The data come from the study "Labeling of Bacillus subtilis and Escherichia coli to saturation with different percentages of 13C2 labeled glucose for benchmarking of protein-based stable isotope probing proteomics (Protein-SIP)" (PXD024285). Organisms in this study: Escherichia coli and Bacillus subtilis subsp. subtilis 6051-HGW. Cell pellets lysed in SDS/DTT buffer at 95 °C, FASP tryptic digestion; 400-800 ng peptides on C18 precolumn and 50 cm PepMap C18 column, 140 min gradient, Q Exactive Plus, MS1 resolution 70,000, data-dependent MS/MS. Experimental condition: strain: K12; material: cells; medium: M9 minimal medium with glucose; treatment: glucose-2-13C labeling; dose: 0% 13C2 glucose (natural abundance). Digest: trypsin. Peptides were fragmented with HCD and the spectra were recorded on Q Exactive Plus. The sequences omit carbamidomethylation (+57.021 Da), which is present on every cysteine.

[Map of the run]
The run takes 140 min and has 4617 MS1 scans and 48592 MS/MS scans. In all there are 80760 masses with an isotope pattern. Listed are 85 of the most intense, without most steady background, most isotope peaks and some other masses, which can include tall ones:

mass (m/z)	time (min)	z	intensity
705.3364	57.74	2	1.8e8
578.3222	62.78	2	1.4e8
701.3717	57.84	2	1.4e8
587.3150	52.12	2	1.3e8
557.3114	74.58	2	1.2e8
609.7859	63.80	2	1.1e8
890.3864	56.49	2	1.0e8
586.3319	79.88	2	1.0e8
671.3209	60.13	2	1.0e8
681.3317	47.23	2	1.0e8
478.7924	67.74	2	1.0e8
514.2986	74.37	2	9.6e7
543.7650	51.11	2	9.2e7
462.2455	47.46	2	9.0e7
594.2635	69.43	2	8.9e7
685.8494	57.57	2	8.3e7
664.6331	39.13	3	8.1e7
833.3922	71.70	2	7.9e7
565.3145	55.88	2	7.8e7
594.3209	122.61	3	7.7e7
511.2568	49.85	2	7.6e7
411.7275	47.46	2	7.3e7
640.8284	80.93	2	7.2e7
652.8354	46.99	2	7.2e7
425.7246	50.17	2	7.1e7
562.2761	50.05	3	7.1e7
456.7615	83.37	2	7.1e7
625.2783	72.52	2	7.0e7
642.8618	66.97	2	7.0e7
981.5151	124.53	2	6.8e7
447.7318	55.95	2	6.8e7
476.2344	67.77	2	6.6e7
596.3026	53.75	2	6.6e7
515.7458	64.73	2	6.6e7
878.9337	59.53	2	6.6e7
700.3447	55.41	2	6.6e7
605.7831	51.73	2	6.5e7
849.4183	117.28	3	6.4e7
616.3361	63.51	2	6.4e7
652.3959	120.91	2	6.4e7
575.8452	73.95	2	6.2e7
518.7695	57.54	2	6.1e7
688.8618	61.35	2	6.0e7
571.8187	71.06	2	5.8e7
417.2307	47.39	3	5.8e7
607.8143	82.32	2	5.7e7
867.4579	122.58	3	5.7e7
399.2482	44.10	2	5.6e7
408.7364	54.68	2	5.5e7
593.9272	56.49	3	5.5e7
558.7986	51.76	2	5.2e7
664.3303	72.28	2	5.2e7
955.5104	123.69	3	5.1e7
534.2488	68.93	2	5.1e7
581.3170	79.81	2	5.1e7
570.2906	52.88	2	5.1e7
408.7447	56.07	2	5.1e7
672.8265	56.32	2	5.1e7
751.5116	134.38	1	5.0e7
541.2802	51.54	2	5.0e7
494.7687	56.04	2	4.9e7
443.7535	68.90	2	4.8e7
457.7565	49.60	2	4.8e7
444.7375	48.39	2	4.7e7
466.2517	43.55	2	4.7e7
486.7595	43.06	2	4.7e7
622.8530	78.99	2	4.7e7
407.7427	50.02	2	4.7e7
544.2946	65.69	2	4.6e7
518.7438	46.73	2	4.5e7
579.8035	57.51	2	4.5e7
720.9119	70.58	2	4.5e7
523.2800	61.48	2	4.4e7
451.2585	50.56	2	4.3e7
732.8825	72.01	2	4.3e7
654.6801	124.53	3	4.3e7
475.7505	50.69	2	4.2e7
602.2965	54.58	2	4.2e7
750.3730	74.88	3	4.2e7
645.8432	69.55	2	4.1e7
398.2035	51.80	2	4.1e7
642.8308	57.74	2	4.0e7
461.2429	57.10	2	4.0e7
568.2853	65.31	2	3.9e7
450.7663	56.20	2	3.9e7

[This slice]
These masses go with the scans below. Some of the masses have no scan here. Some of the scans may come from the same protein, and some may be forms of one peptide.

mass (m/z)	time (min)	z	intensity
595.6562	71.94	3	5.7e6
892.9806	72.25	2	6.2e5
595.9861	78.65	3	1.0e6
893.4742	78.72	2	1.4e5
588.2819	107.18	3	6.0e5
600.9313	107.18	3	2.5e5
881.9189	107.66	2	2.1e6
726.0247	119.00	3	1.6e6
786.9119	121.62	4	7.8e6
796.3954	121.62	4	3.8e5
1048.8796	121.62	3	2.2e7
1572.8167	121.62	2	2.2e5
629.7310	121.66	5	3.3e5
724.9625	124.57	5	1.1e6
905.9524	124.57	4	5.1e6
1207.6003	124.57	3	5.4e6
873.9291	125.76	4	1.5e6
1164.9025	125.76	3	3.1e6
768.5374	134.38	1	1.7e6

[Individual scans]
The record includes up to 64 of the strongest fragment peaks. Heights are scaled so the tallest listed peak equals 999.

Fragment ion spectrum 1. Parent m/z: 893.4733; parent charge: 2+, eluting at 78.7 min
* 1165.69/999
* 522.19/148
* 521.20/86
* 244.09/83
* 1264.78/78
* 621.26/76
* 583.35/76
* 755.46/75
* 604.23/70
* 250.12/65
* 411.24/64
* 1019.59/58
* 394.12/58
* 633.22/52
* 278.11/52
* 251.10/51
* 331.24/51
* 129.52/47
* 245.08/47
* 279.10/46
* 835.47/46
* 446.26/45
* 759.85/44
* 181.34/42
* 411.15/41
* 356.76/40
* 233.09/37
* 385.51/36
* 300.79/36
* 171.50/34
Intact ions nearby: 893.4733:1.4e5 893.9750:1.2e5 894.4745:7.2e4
Ranking:
  N[+0.9840]YDQVPANKPIVDAIK (prob. 80%)
Peaks accounted for: DQ internal 244.09, a2 251.10, b2 279.10, y3 331.24, b3 394.12, PANK internal 411.24, y4 446.26, b4 522.19, y11^2+ 583.35, b5-17 604.23, b5 621.26, y7 755.46, y11 1165.69, y12 1264.78

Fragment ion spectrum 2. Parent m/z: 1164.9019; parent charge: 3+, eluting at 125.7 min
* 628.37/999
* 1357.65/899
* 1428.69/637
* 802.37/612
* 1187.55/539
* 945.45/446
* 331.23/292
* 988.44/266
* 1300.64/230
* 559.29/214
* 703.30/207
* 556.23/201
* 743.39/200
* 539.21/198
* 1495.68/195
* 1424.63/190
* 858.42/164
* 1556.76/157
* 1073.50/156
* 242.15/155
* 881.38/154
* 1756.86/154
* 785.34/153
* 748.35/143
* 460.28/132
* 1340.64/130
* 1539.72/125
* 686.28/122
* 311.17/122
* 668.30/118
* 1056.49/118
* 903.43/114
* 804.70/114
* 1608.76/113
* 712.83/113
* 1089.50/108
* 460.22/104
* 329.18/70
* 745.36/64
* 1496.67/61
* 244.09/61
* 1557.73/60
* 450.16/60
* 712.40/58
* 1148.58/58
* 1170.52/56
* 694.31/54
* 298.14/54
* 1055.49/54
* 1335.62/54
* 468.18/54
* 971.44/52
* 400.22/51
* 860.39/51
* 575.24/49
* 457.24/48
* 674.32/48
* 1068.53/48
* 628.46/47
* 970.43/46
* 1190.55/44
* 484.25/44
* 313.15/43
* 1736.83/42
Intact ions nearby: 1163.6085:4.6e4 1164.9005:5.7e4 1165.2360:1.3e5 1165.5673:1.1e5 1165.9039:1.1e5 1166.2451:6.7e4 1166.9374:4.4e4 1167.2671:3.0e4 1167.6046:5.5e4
Ranking:
  QDPSGAFVWTTYAALQSLQAGLNQSDDPAEIAK (prob. 99%)
Peaks accounted for: LQ internal 242.15, b2 244.09, PAE internal 298.14, LQS-18 internal 311.17, a3 313.15, LQS internal 329.18, y3 331.23, ALQS internal 400.22, QSLQ internal 457.24, PSGAF internal 460.22, y4 460.28, b5-17 468.18, b6-17 539.21, b6 556.23, PSGAFV internal 559.29, y6 628.37, b7-17 686.28, b7 703.30, y7 743.39, b8-17 785.34, b8 802.37, y8 858.42, y9 945.45, b9-18 970.43, b9-17 971.44, b9 988.44, y10-18 1055.49, y10-17 1056.49, y10 1073.50, b10 1089.50, y11-17 1170.52, y11 1187.55, b11 1190.55, y12 1300.64, y13-17 1340.64, y13 1357.65, b13 1424.63, y14 1428.69, b14 1495.68, y15-17 1539.72, y15 1556.76, b15 1608.76, b16 1736.83, y17 1756.86

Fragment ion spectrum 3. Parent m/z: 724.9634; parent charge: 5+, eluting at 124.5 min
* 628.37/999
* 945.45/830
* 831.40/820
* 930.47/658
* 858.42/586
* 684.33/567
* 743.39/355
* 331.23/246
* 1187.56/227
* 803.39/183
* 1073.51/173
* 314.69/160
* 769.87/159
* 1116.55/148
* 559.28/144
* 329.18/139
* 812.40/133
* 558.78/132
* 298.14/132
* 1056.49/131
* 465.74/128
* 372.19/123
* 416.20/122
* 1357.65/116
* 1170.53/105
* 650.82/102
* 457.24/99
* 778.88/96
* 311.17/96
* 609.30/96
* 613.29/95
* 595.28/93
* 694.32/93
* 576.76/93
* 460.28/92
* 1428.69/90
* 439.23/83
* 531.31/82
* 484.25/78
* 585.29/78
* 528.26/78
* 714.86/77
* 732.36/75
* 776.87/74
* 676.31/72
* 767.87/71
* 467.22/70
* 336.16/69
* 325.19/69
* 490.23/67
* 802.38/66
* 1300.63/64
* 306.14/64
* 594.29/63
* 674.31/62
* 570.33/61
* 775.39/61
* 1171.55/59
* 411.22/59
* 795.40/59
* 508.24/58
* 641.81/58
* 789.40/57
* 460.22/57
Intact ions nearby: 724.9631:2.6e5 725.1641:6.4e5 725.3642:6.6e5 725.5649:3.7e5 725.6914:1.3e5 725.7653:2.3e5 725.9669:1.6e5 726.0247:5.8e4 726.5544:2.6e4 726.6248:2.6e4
Compared with scan 2, the neutral mass is about 128.10 Da heavier. Recurring here: scan 2's y7, y8, y9, y10, y11, y12, y13 and y14. Shifted by that mass: scan 2's b2 to 372.19 (b3 here), b6 to 684.33 (b7 here), b7 to 831.40 (b8 here), b8 to 930.47 (b9 here), b9 to 1116.55 (b10 here).
Ranking:
  KQDPSGAFVWTTYAALQSLQAGLNQSDDPAEIAK (prob. 99%)
Peaks accounted for: PAE internal 298.14, YAA internal 306.14, LQS-18 internal 311.17, y6^2+ 314.69, LQS internal 329.18, y3 331.23, TYA internal 336.16, b3 372.19, PAEI internal 411.22, b8^2+ 416.20, QSLQ internal 457.24, PSGAF internal 460.22, y4 460.28, b9^2+ 465.74, y5 531.31, b10^2+ 558.78, PSGAFV internal 559.28, a6 585.29, b6-18 595.28, b11^2+ 609.30, b6 613.29, y6 628.37, y12-18^2+ 641.81, y12^2+ 650.82, b7 684.33, y14^2+ 714.86, b13-18^2+ 732.36, y7 743.39, b14-18^2+ 767.87, y15-18^2+ 769.87, b14^2+ 776.87, y15^2+ 778.88, b15-18^2+ 803.39, b8 831.40, y8 858.42, b9 930.47, y9 945.45, y10-17 1056.49, y10 1073.51, b10 1116.55, y11-17 1170.53, y11 1187.56, y12 1300.63, y13 1357.65, y14 1428.69

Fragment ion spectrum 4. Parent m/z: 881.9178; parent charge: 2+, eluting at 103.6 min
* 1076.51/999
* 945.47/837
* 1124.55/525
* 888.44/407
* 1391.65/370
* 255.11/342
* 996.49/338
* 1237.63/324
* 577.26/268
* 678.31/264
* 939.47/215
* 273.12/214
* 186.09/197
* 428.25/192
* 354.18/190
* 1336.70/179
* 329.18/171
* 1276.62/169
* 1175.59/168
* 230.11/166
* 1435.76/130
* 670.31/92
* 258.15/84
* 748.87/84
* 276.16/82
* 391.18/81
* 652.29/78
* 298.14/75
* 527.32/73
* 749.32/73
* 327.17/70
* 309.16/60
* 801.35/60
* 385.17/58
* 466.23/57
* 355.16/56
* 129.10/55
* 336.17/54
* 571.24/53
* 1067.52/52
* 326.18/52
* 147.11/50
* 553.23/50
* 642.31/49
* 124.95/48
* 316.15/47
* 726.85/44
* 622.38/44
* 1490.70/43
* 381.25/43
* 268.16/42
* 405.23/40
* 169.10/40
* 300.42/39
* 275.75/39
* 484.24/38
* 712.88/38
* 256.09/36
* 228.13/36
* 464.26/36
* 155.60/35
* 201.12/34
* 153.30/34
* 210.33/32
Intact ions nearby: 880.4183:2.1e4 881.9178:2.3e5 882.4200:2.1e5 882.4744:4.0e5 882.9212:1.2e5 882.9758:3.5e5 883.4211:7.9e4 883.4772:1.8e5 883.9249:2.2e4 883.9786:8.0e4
Ranking:
  ANSVDTVMGPLTWDEK (prob. 98%)
Peaks accounted for: y1-18 129.10, y1 147.11, b2 186.09, TV internal 201.12, b3-18 255.11, b3-17 256.09, y2-18 258.15, GPL internal 268.16, b3 273.12, y2 276.16, VDT-18 internal 298.14, VDT internal 316.15, b4-18 354.18, b4-17 355.16, y3 391.18, b6-17 571.24, y4 577.26, y5 678.31, b8-17 801.35, y7 888.44, y8 945.47, b11-18 1067.52, y9 1076.51, y10 1175.59, y11 1276.62, y12 1391.65
Another precursor seems to contribute: TQVVVLGAGPAGYSAAFR (2+, m/z 882.47): b2 230.11, b3 329.18, b4 428.25, y4 464.26, b5 527.32, y9 939.47, y10 996.49, y12 1124.55, y13 1237.63, y14 1336.70

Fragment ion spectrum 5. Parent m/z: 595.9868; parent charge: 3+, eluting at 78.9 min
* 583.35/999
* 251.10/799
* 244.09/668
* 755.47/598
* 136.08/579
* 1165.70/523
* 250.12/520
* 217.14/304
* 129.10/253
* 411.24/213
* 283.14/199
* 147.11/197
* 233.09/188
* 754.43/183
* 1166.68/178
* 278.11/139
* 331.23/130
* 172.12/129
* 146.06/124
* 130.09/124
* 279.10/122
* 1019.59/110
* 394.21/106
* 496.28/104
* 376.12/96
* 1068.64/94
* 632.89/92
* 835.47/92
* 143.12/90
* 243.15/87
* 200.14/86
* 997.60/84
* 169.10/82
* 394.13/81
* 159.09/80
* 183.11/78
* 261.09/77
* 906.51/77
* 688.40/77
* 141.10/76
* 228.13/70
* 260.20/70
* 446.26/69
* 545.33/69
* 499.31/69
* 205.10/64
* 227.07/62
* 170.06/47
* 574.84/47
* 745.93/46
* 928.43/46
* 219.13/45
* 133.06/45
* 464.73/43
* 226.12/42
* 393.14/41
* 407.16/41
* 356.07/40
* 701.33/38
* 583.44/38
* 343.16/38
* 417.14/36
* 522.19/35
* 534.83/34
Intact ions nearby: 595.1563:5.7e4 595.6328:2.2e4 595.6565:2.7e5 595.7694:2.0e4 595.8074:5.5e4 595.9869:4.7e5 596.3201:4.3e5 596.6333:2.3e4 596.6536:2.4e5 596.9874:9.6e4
Ranking:
  N[+0.9840]YDQVPANKPIVDAIK (prob. 65%)
  NYDQVPANKPIVDAIK selected as M+1 (prob. 35%)
A deamidated peptide is hard to tell from a heavier isotope of the unmodified one.
Peaks accounted for under the best match: y1-18 129.10, y1-17 130.09, immonium Y 136.08, PA-28 internal 141.10, y1 147.11, PA internal 169.10, QV-28 internal 200.14, QV internal 228.13, NK internal 243.15, DQ internal 244.09, a2 251.10, y2 260.20, b2-18 261.09, b2 279.10, PAN internal 283.14, y3 331.23, DQV internal 343.16, b3-18 376.12, b3 394.13, YDQ internal 407.16, PANK internal 411.24, y4 446.26, PIVDA internal 496.28, y9^2+ 499.31, b4 522.19, y10^2+ 534.83, y5 545.33, y11-17^2+ 574.84, y11^2+ 583.35, y12^2+ 632.89, y13-17^2+ 688.40, y14^2+ 754.43, y7 755.47, y9 997.60, y10 1068.64, y11 1165.70

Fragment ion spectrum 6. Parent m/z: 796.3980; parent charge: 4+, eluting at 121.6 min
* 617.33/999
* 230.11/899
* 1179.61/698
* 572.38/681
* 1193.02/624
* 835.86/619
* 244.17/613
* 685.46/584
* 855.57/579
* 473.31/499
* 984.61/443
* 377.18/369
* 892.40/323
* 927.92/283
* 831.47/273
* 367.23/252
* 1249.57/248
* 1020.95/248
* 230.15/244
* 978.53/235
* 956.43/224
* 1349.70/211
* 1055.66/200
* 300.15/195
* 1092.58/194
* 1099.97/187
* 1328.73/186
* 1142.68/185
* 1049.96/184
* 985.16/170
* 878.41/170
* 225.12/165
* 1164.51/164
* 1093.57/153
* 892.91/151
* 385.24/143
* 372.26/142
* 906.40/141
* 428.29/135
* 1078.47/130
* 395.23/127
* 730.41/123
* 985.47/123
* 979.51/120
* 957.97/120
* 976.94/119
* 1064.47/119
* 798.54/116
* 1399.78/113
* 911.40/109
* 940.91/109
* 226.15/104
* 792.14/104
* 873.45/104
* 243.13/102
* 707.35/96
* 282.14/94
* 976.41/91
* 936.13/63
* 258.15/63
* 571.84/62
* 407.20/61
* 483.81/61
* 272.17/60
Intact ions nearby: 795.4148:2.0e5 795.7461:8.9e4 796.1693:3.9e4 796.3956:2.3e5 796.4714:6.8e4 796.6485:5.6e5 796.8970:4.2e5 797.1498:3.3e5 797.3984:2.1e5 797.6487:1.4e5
Ranking:
  TQFMGPEGVANVSLSNIAGESAEGLLVTKPK with a calcium ion in place of two protons (+37.947 Da) (unlocalised) (prob. 90%)
Peaks accounted for: y2-18 226.15, b2 230.11, TK internal 230.15, y2 244.17, y3 372.26, b3 377.18, y8^2+ 428.29, y4 473.31, y9-18^2+ 483.81, y11^2+ 571.84, y5 572.38, y6 685.46, precursor-17^4+ 792.14, y7 798.54, y8 855.57, y26^3+ 873.45, y28^3+ 936.13, y9 984.61, y29^3+ 985.16, y11 1142.68, y13 1328.73, y14 1399.78

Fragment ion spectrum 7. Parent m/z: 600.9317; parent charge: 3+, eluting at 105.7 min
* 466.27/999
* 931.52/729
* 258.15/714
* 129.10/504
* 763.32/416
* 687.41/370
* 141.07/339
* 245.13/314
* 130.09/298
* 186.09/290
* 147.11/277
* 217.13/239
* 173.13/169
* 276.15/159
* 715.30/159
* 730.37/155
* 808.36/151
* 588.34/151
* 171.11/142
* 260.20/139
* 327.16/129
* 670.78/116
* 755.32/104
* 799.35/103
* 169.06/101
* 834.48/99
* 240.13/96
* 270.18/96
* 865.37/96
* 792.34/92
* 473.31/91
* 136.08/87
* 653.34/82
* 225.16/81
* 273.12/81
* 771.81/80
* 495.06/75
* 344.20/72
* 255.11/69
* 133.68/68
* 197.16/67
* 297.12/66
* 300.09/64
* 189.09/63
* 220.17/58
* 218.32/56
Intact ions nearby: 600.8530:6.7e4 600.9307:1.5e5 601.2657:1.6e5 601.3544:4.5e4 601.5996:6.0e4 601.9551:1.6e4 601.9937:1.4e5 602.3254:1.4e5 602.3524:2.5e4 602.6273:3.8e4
Ranking:
  ANSVDTVMGPLTWDEK and a calcium ion in place of two protons (+37.947 Da), position not fixed by the fragments (prob. 40%)
Peaks accounted for: y1-18 129.10, y1-17 130.09, y1 147.11, b2-17 169.06, b2 186.09, b3-18 255.11, y2-18 258.15, b3 273.12, y2 276.15, y12^2+ 715.30, y14-18^2+ 799.35, y14^2+ 808.36, y15^2+ 865.37

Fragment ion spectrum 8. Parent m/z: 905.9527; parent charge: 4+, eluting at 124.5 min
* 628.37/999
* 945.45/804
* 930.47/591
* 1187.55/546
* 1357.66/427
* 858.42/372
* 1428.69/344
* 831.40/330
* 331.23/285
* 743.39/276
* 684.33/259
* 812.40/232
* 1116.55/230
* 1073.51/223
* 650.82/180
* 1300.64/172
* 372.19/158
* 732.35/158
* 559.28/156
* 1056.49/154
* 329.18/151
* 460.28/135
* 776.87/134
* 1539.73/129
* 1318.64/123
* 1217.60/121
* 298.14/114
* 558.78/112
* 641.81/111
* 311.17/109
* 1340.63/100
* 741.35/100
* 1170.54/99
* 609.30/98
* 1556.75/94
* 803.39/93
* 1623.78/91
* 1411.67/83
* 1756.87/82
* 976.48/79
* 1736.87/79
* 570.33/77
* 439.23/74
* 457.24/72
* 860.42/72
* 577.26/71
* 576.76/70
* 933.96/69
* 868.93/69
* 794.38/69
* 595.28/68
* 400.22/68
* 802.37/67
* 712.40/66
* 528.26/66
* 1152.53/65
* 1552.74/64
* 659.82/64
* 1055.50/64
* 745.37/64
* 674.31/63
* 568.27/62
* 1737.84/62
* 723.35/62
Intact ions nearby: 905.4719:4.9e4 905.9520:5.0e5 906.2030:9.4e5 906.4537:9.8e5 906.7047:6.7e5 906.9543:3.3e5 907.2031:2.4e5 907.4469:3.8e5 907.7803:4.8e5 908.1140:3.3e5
The same neutral mass as scan 3, at another charge and at about the same time. The peaks in common include that scan's y8, y9, y10, y11, y12, y12^2+, y13 and y14.
Ranking:
  KQDPSGAFVWTTYAALQSLQAGLNQSDDPAEIAK (prob. 99%)
Peaks accounted for: PAE internal 298.14, LQS-18 internal 311.17, LQS internal 329.18, y3 331.23, b3 372.19, ALQS internal 400.22, QSLQ internal 457.24, y4 460.28, b10^2+ 558.78, PSGAFV internal 559.28, b6-18 595.28, b11^2+ 609.30, y6 628.37, y12-18^2+ 641.81, y12^2+ 650.82, b12^2+ 659.82, b7 684.33, b13-18^2+ 732.35, b13^2+ 741.35, y7 743.39, b14^2+ 776.87, b15-18^2+ 803.39, b15^2+ 812.40, b8 831.40, y8 858.42, b16-17^2+ 860.42, b16^2+ 868.93, b9 930.47, y18-18^2+ 933.96, y9 945.45, b18^2+ 976.48, y10-18 1055.50, y10-17 1056.49, y10 1073.51, b10 1116.55, y11-17 1170.54, y11 1187.55, b11 1217.60, y12 1300.64, b12 1318.64, y13-17 1340.63, y13 1357.66, y14-17 1411.67, y14 1428.69, y15-17 1539.73, b14 1552.74, y15 1556.75, b15 1623.78, b16 1736.87, b33^2+ 1737.84, y17 1756.87

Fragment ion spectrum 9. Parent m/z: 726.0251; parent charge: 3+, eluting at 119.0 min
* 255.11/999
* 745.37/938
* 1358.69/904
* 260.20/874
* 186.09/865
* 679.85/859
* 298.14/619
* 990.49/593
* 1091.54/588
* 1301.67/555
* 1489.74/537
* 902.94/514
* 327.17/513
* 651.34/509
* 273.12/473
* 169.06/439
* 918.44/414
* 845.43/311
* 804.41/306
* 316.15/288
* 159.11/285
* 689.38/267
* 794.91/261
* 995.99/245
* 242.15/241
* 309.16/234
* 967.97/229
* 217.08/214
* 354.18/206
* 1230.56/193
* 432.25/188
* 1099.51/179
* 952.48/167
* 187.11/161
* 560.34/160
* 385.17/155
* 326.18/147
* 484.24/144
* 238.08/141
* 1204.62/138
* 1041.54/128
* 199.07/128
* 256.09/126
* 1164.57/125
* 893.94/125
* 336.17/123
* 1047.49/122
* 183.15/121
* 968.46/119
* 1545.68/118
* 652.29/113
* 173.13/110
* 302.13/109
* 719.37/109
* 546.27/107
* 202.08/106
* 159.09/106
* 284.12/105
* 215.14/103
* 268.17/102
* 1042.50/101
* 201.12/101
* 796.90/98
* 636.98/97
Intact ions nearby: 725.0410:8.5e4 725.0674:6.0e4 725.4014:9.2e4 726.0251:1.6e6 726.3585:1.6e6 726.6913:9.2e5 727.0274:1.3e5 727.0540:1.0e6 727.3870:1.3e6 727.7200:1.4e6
Relative to scan 4, this peptide measures about 413.23 Da heavier. Shared peaks include that scan's b2 and b3. Moved by the same mass: scan 4's y1 to 560.34 (y5 here), y2 to 689.38 (y6 here), y3 to 804.41 (y7 here), y4 to 990.49 (y8 here), y5 to 1091.54 (y9 here).
Ranking:
  ANSVDTVMGPLTWDEKGDLK (prob. 99%)
Peaks accounted for: immonium W 159.09, SV-28 internal 159.11, b2-17 169.06, TV-28 internal 173.13, b2 186.09, SV internal 187.11, DT-18 internal 199.07, TV internal 201.12, NS internal 202.08, LT internal 215.14, DT internal 217.08, b3-18 255.11, b3-17 256.09, y2 260.20, GPL internal 268.17, b3 273.12, SVD-18 internal 284.12, VDT-18 internal 298.14, SVD internal 302.13, VDT internal 316.15, b4-18 354.18, y4 432.25, y9^2+ 546.27, y5 560.34, y11^2+ 651.34, y12^2+ 679.85, y6 689.38, y13^2+ 745.37, y14^2+ 794.91, y7 804.41, y15^2+ 845.43, y16-18^2+ 893.94, y16^2+ 902.94, y17^2+ 952.48, y8 990.49, y18^2+ 995.99, y9 1091.54, y10 1204.62, y11 1301.67, y12 1358.69, y13 1489.74

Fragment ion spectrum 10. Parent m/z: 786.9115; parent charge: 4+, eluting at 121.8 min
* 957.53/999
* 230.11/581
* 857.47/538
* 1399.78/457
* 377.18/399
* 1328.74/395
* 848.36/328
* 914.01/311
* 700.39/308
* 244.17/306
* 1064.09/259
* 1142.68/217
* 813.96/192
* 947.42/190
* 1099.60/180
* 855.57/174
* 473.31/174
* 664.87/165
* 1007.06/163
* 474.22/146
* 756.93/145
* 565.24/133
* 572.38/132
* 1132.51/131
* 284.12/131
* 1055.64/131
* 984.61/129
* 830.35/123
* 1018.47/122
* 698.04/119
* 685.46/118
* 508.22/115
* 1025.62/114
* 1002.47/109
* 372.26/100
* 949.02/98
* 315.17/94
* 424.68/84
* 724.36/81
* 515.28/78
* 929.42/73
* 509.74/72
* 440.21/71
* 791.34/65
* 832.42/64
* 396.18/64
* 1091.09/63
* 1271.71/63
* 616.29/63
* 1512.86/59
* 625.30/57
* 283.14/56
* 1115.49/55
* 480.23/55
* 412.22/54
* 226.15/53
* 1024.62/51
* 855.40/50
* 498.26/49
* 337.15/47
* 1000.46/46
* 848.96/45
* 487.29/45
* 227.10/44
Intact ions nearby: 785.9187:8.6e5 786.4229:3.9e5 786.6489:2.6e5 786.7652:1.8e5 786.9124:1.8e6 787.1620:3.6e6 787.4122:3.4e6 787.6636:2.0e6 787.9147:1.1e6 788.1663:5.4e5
Compared with scan 6, the neutral mass is about 37.95 Da lighter. Recurring here: scan 6's y4, y5, y6, y8, y9, y11, y13 and y14.
Ranking:
  TQFMGPEGVANVSLSNIAGESAEGLLVTKPK (prob. 99%)
Peaks accounted for: y2-18 226.15, PE internal 227.10, b2 230.11, y2 244.17, GPE internal 284.12, LSN internal 315.17, y3 372.26, b3 377.18, y4 473.31, b4 508.22, b5 565.24, y5 572.38, y13^2+ 664.87, y6 685.46, y14^2+ 700.39, y15^2+ 756.93, b7 791.34, y16^2+ 813.96, b8-18 830.35, b8 848.36, y17-17^2+ 848.96, y8 855.57, y17^2+ 857.47, y18^2+ 914.01, b9-18 929.42, b9 947.42, y19-17^2+ 949.02, y19^2+ 957.53, y9 984.61, b10-18 1000.46, y20^2+ 1007.06, b10 1018.47, y10 1055.64, y21^2+ 1064.09, y22-17^2+ 1091.09, y22^2+ 1099.60, b11 1132.51, y11 1142.68, y12 1271.71, y13 1328.74, y14 1399.78, y15 1512.86

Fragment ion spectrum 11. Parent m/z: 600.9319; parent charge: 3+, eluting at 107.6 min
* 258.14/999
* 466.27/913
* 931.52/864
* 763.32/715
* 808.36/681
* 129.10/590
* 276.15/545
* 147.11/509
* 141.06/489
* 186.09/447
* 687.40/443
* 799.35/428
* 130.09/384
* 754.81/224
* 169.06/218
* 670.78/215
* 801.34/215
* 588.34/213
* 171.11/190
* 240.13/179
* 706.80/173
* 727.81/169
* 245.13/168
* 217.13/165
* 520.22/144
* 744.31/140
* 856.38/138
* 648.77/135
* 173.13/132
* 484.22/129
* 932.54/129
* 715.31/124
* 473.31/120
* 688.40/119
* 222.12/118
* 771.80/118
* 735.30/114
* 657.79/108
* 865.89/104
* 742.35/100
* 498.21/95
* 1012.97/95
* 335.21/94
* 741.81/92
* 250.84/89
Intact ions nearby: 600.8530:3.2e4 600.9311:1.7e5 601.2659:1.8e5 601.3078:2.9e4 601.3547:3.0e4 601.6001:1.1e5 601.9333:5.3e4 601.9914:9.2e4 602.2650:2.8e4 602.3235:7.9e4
Ranking:
  ANSVDTVMGPLTWDEK, carrying a calcium ion in place of two protons (+37.947 Da) at an undetermined site (prob. 40%)
Peaks accounted for: y1-18 129.10, y1-17 130.09, y1 147.11, b2-17 169.06, b2 186.09, a3 245.13, y2-18 258.14, y2 276.15, y11-18^2+ 648.77, y11^2+ 657.79, y12-17^2+ 706.80, y12^2+ 715.31, y14-18^2+ 799.35, b8-17 801.34, y14^2+ 808.36, y15-18^2+ 856.38

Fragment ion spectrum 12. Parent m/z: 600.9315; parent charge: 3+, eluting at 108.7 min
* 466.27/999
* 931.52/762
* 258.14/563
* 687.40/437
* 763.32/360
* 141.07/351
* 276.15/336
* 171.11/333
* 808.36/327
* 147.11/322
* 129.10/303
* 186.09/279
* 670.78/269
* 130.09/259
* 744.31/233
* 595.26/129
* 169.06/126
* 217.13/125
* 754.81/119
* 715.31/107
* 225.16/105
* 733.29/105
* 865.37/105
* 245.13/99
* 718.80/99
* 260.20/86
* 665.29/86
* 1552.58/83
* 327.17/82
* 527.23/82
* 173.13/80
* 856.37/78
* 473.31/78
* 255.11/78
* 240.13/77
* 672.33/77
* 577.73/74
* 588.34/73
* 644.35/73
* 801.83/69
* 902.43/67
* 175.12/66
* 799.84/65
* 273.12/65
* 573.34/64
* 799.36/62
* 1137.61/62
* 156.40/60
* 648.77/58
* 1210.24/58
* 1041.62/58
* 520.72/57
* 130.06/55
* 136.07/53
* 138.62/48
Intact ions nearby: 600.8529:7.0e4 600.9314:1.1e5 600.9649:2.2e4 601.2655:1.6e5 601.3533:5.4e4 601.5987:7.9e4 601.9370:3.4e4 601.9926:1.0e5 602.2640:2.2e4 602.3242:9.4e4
Ranking:
  ANSVDTVMGPLTWDEK with a calcium ion in place of two protons (+37.947 Da) (unlocalised) (prob. 40%)
Peaks accounted for: y1-18 129.10, y1-17 130.09, y1 147.11, b2-17 169.06, b2 186.09, a3 245.13, b3-18 255.11, y2-18 258.14, b3 273.12, y2 276.15, precursor-17^3+ 595.26, y12^2+ 715.31, y14-17^2+ 799.84, y14^2+ 808.36, y15-18^2+ 856.37, y15^2+ 865.37

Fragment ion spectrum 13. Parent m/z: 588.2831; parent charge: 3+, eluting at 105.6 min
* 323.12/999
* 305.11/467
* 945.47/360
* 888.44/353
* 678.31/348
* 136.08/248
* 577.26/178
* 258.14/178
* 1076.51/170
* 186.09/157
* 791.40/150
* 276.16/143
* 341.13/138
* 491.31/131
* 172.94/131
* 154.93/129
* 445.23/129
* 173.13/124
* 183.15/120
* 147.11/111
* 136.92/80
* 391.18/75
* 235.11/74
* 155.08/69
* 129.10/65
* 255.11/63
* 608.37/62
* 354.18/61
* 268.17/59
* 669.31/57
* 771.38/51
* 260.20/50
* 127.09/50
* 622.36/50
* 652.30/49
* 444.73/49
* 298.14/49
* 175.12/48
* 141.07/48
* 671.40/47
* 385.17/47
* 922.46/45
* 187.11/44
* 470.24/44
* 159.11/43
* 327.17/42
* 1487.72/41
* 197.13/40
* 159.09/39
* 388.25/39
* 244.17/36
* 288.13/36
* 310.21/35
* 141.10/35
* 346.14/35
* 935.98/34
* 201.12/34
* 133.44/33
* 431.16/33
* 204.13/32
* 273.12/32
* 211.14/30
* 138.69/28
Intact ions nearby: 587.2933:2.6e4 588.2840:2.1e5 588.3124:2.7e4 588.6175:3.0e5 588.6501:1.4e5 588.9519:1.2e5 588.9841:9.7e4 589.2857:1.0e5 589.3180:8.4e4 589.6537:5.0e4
Same neutral mass as scan 4, in a different charge state, but 2 min later. Recurring here: that scan's y1, y2, y3, y4, y5, y7, y8 and y9.
Ranking:
  ANSVDTVMGPLTWDEK (prob. 99%)
Peaks accounted for: y1-18 129.10, y1 147.11, immonium W 159.09, b2 186.09, b3-18 255.11, y2-18 258.14, GPL internal 268.17, b3 273.12, y2 276.16, b4-18 354.18, y3 391.18, WDE internal 431.16, y7^2+ 444.73, y4 577.26, b7-18 669.31, y5 678.31, y6 791.40, y7 888.44, y8 945.47, y9 1076.51

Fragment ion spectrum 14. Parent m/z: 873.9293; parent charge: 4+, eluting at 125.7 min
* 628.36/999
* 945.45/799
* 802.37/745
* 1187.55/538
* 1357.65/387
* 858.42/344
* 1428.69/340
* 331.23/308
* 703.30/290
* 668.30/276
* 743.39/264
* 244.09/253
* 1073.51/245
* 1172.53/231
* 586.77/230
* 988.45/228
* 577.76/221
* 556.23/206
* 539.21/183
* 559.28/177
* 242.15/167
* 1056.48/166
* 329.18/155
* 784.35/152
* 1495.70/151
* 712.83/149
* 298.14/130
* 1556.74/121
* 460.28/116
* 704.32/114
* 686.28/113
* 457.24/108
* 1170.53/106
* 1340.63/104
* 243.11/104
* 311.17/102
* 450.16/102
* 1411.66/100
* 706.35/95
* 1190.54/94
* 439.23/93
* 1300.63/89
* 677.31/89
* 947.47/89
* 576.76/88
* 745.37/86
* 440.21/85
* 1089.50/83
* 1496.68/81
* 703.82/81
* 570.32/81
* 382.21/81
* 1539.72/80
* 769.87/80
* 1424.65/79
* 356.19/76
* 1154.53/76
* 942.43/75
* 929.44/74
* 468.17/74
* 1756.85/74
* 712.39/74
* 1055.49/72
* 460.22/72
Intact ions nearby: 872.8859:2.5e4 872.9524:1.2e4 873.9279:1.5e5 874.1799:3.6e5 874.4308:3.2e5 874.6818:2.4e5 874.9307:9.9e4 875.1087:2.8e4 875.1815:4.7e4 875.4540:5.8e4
The same neutral mass as scan 2, in a different charge state and at about the same time. Recurring here: scan 2's y9, y10, y11, y12, y13, y14, y15 and y17.
Ranking:
  QDPSGAFVWTTYAALQSLQAGLNQSDDPAEIAK (prob. 99%)
Peaks accounted for: LQ internal 242.15, NQ internal 243.11, b2 244.09, PAE internal 298.14, LQS-18 internal 311.17, LQS internal 329.18, y3 331.23, LNQ internal 356.19, QSLQ internal 457.24, PSGAF internal 460.22, y4 460.28, b5-17 468.17, b6-17 539.21, b6 556.23, PSGAFV internal 559.28, y6 628.36, b7-17 686.28, b7 703.30, y7 743.39, y15-18^2+ 769.87, b8 802.37, y8 858.42, y9 945.45, b9 988.45, y10-18 1055.49, y10-17 1056.48, y10 1073.51, b10 1089.50, y11-17 1170.53, b11-18 1172.53, y11 1187.55, b11 1190.54, y12 1300.63, y13-17 1340.63, y13 1357.65, y14-17 1411.66, b13 1424.65, y14 1428.69, y15-17 1539.72, y15 1556.74, y17 1756.85

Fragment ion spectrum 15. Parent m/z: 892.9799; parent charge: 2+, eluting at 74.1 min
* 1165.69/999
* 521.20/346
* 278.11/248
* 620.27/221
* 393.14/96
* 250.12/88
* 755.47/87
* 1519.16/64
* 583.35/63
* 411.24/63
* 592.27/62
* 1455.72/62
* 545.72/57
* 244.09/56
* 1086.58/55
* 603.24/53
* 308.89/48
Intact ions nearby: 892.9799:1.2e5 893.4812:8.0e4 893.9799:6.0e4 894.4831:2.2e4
Ranking:
  NYDQVPANKPIVDAIK (prob. 90%)
Peaks accounted for: DQ internal 244.09, a2 250.12, b2 278.11, b3 393.14, PANK internal 411.24, b4 521.20, y11^2+ 583.35, a5 592.27, b5-17 603.24, b5 620.27, y7 755.47, y11 1165.69

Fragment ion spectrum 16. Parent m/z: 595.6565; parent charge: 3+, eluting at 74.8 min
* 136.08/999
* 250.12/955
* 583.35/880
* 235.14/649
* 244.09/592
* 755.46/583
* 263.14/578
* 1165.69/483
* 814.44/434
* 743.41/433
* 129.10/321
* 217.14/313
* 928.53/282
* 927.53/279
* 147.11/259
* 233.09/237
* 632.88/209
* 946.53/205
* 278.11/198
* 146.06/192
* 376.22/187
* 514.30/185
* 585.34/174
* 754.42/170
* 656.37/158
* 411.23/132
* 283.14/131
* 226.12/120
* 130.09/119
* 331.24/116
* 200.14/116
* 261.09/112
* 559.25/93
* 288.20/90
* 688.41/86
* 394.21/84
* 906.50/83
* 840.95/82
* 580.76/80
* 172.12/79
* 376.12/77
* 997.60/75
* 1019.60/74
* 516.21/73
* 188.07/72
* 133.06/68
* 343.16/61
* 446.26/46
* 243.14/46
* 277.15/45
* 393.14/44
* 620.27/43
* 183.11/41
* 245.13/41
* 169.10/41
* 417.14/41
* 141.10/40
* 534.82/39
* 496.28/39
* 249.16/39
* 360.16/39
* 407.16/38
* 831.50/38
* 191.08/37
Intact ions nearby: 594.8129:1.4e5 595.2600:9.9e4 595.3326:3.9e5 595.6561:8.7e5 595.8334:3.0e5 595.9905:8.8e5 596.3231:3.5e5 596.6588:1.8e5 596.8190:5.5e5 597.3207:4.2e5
Same neutral mass as scan 15, in a different charge state. The peaks in common include that scan's b2, b3, b5, y7, y11 and y11^2+.
Ranking:
  NYDQVPANKPIVDAIK (prob. 99%)
Peaks accounted for: y1-18 129.10, y1-17 130.09, immonium Y 136.08, PA-28 internal 141.10, y1 147.11, PA internal 169.10, NK internal 243.14, DQ internal 244.09, a2 250.12, b2-17 261.09, b2 278.11, PAN internal 283.14, y3 331.24, DQV internal 343.16, b3-17 376.12, b3 393.14, YDQ internal 407.16, PANK internal 411.23, y4 446.26, PIVDA internal 496.28, y10^2+ 534.82, y11^2+ 583.35, b5 620.27, y12^2+ 632.88, y13-17^2+ 688.41, y14^2+ 754.42, y7 755.46, y9 997.60, y11 1165.69

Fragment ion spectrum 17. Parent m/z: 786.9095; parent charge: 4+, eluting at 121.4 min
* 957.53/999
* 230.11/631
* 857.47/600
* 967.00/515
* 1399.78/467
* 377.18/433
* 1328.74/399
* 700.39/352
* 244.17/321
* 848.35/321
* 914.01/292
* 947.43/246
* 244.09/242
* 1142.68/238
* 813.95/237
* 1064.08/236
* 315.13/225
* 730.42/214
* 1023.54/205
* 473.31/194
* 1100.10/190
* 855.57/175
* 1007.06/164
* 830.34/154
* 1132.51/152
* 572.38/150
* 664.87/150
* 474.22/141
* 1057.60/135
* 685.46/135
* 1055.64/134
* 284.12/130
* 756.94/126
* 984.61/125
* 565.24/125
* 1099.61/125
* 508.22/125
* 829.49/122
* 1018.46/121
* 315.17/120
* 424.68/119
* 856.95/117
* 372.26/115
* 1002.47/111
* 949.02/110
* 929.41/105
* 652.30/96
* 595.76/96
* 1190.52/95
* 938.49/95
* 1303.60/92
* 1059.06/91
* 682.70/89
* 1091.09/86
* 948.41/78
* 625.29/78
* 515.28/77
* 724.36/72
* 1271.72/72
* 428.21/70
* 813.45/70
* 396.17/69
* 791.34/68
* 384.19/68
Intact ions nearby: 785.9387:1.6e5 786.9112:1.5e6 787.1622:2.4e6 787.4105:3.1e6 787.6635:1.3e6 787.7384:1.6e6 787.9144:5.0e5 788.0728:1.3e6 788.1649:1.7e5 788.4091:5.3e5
Same precursor as scan 10 and at about the same time. Shared peaks include that scan's y15^2+, y16^2+, y17^2+, y18^2+, y19^2+, y20^2+, y21^2+ and y22^2+.
Ranking:
  TQFMGPEGVANVSLSNIAGESAEGLLVTKPK (prob. 99%)
Peaks accounted for: b2 230.11, y2 244.17, GPE internal 284.12, LSN internal 315.17, y3 372.26, b3 377.18, y4 473.31, b4 508.22, b5 565.24, y5 572.38, y13^2+ 664.87, y6 685.46, y14^2+ 700.39, y15^2+ 756.94, b7 791.34, y16^2+ 813.95, b8-18 830.34, b8 848.35, y8 855.57, y17^2+ 857.47, y18^2+ 914.01, b9 947.43, y19-17^2+ 949.02, y19^2+ 957.53, y9 984.61, y20^2+ 1007.06, b10 1018.46, y10 1055.64, y21^2+ 1064.08, y22-17^2+ 1091.09, y22^2+ 1099.61, y22^2+ iso1 1100.10, b11 1132.51, y11 1142.68, y12 1271.72, y13 1328.74, y14 1399.78

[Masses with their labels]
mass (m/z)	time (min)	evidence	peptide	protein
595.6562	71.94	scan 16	NYDQVPANKPIVDAIK	livJ
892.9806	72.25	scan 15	NYDQVPANKPIVDAIK	livJ
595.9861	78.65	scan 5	N[+0.9840]YDQVPANKPIVDAIK (uncertain)	livJ
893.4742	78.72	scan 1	N[+0.9840]YDQVPANKPIVDAIK (uncertain)	livJ, if the peptide is right
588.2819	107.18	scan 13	ANSVDTVMGPLTWDEK	livJ
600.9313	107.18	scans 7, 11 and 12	ANSVDTVMGPLTWDEK with a calcium ion in place of two protons (+37.947 Da) (unlocalised) (only a guess)	livJ, if the peptide is right
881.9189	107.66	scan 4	ANSVDTVMGPLTWDEK	livJ
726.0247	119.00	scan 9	ANSVDTVMGPLTWDEKGDLK	livJ
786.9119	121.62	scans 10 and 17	TQFMGPEGVANVSLSNIAGESAEGLLVTKPK	livJ
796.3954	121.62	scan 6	TQFMGPEGVANVSLSNIAGESAEGLLVTKPK + a calcium ion in place of two protons (+37.947 Da) (site open)	livJ
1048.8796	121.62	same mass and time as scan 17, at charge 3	TQFMGPEGVANVSLSNIAGESAEGLLVTKPK	livJ
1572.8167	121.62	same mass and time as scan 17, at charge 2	TQFMGPEGVANVSLSNIAGESAEGLLVTKPK	livJ
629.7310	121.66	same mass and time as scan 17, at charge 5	TQFMGPEGVANVSLSNIAGESAEGLLVTKPK	livJ
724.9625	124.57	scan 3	KQDPSGAFVWTTYAALQSLQAGLNQSDDPAEIAK	livJ
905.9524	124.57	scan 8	KQDPSGAFVWTTYAALQSLQAGLNQSDDPAEIAK	livJ
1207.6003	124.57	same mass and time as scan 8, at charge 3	KQDPSGAFVWTTYAALQSLQAGLNQSDDPAEIAK	livJ
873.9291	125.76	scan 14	QDPSGAFVWTTYAALQSLQAGLNQSDDPAEIAK	livJ
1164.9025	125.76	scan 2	QDPSGAFVWTTYAALQSLQAGLNQSDDPAEIAK	livJ
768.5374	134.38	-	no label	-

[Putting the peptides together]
- Scans 2, 3, 4, 5, 6, 8, 9, 10, 13, 14, 15, 16 and 17: 6 peptides of Leu/Ile/Val-binding protein (livJ, P0AD98). These scans cover residues 243-289, 292-325 and 329-348 of its 367 residues. Scans 1, 7, 11 and 12 may belong here too.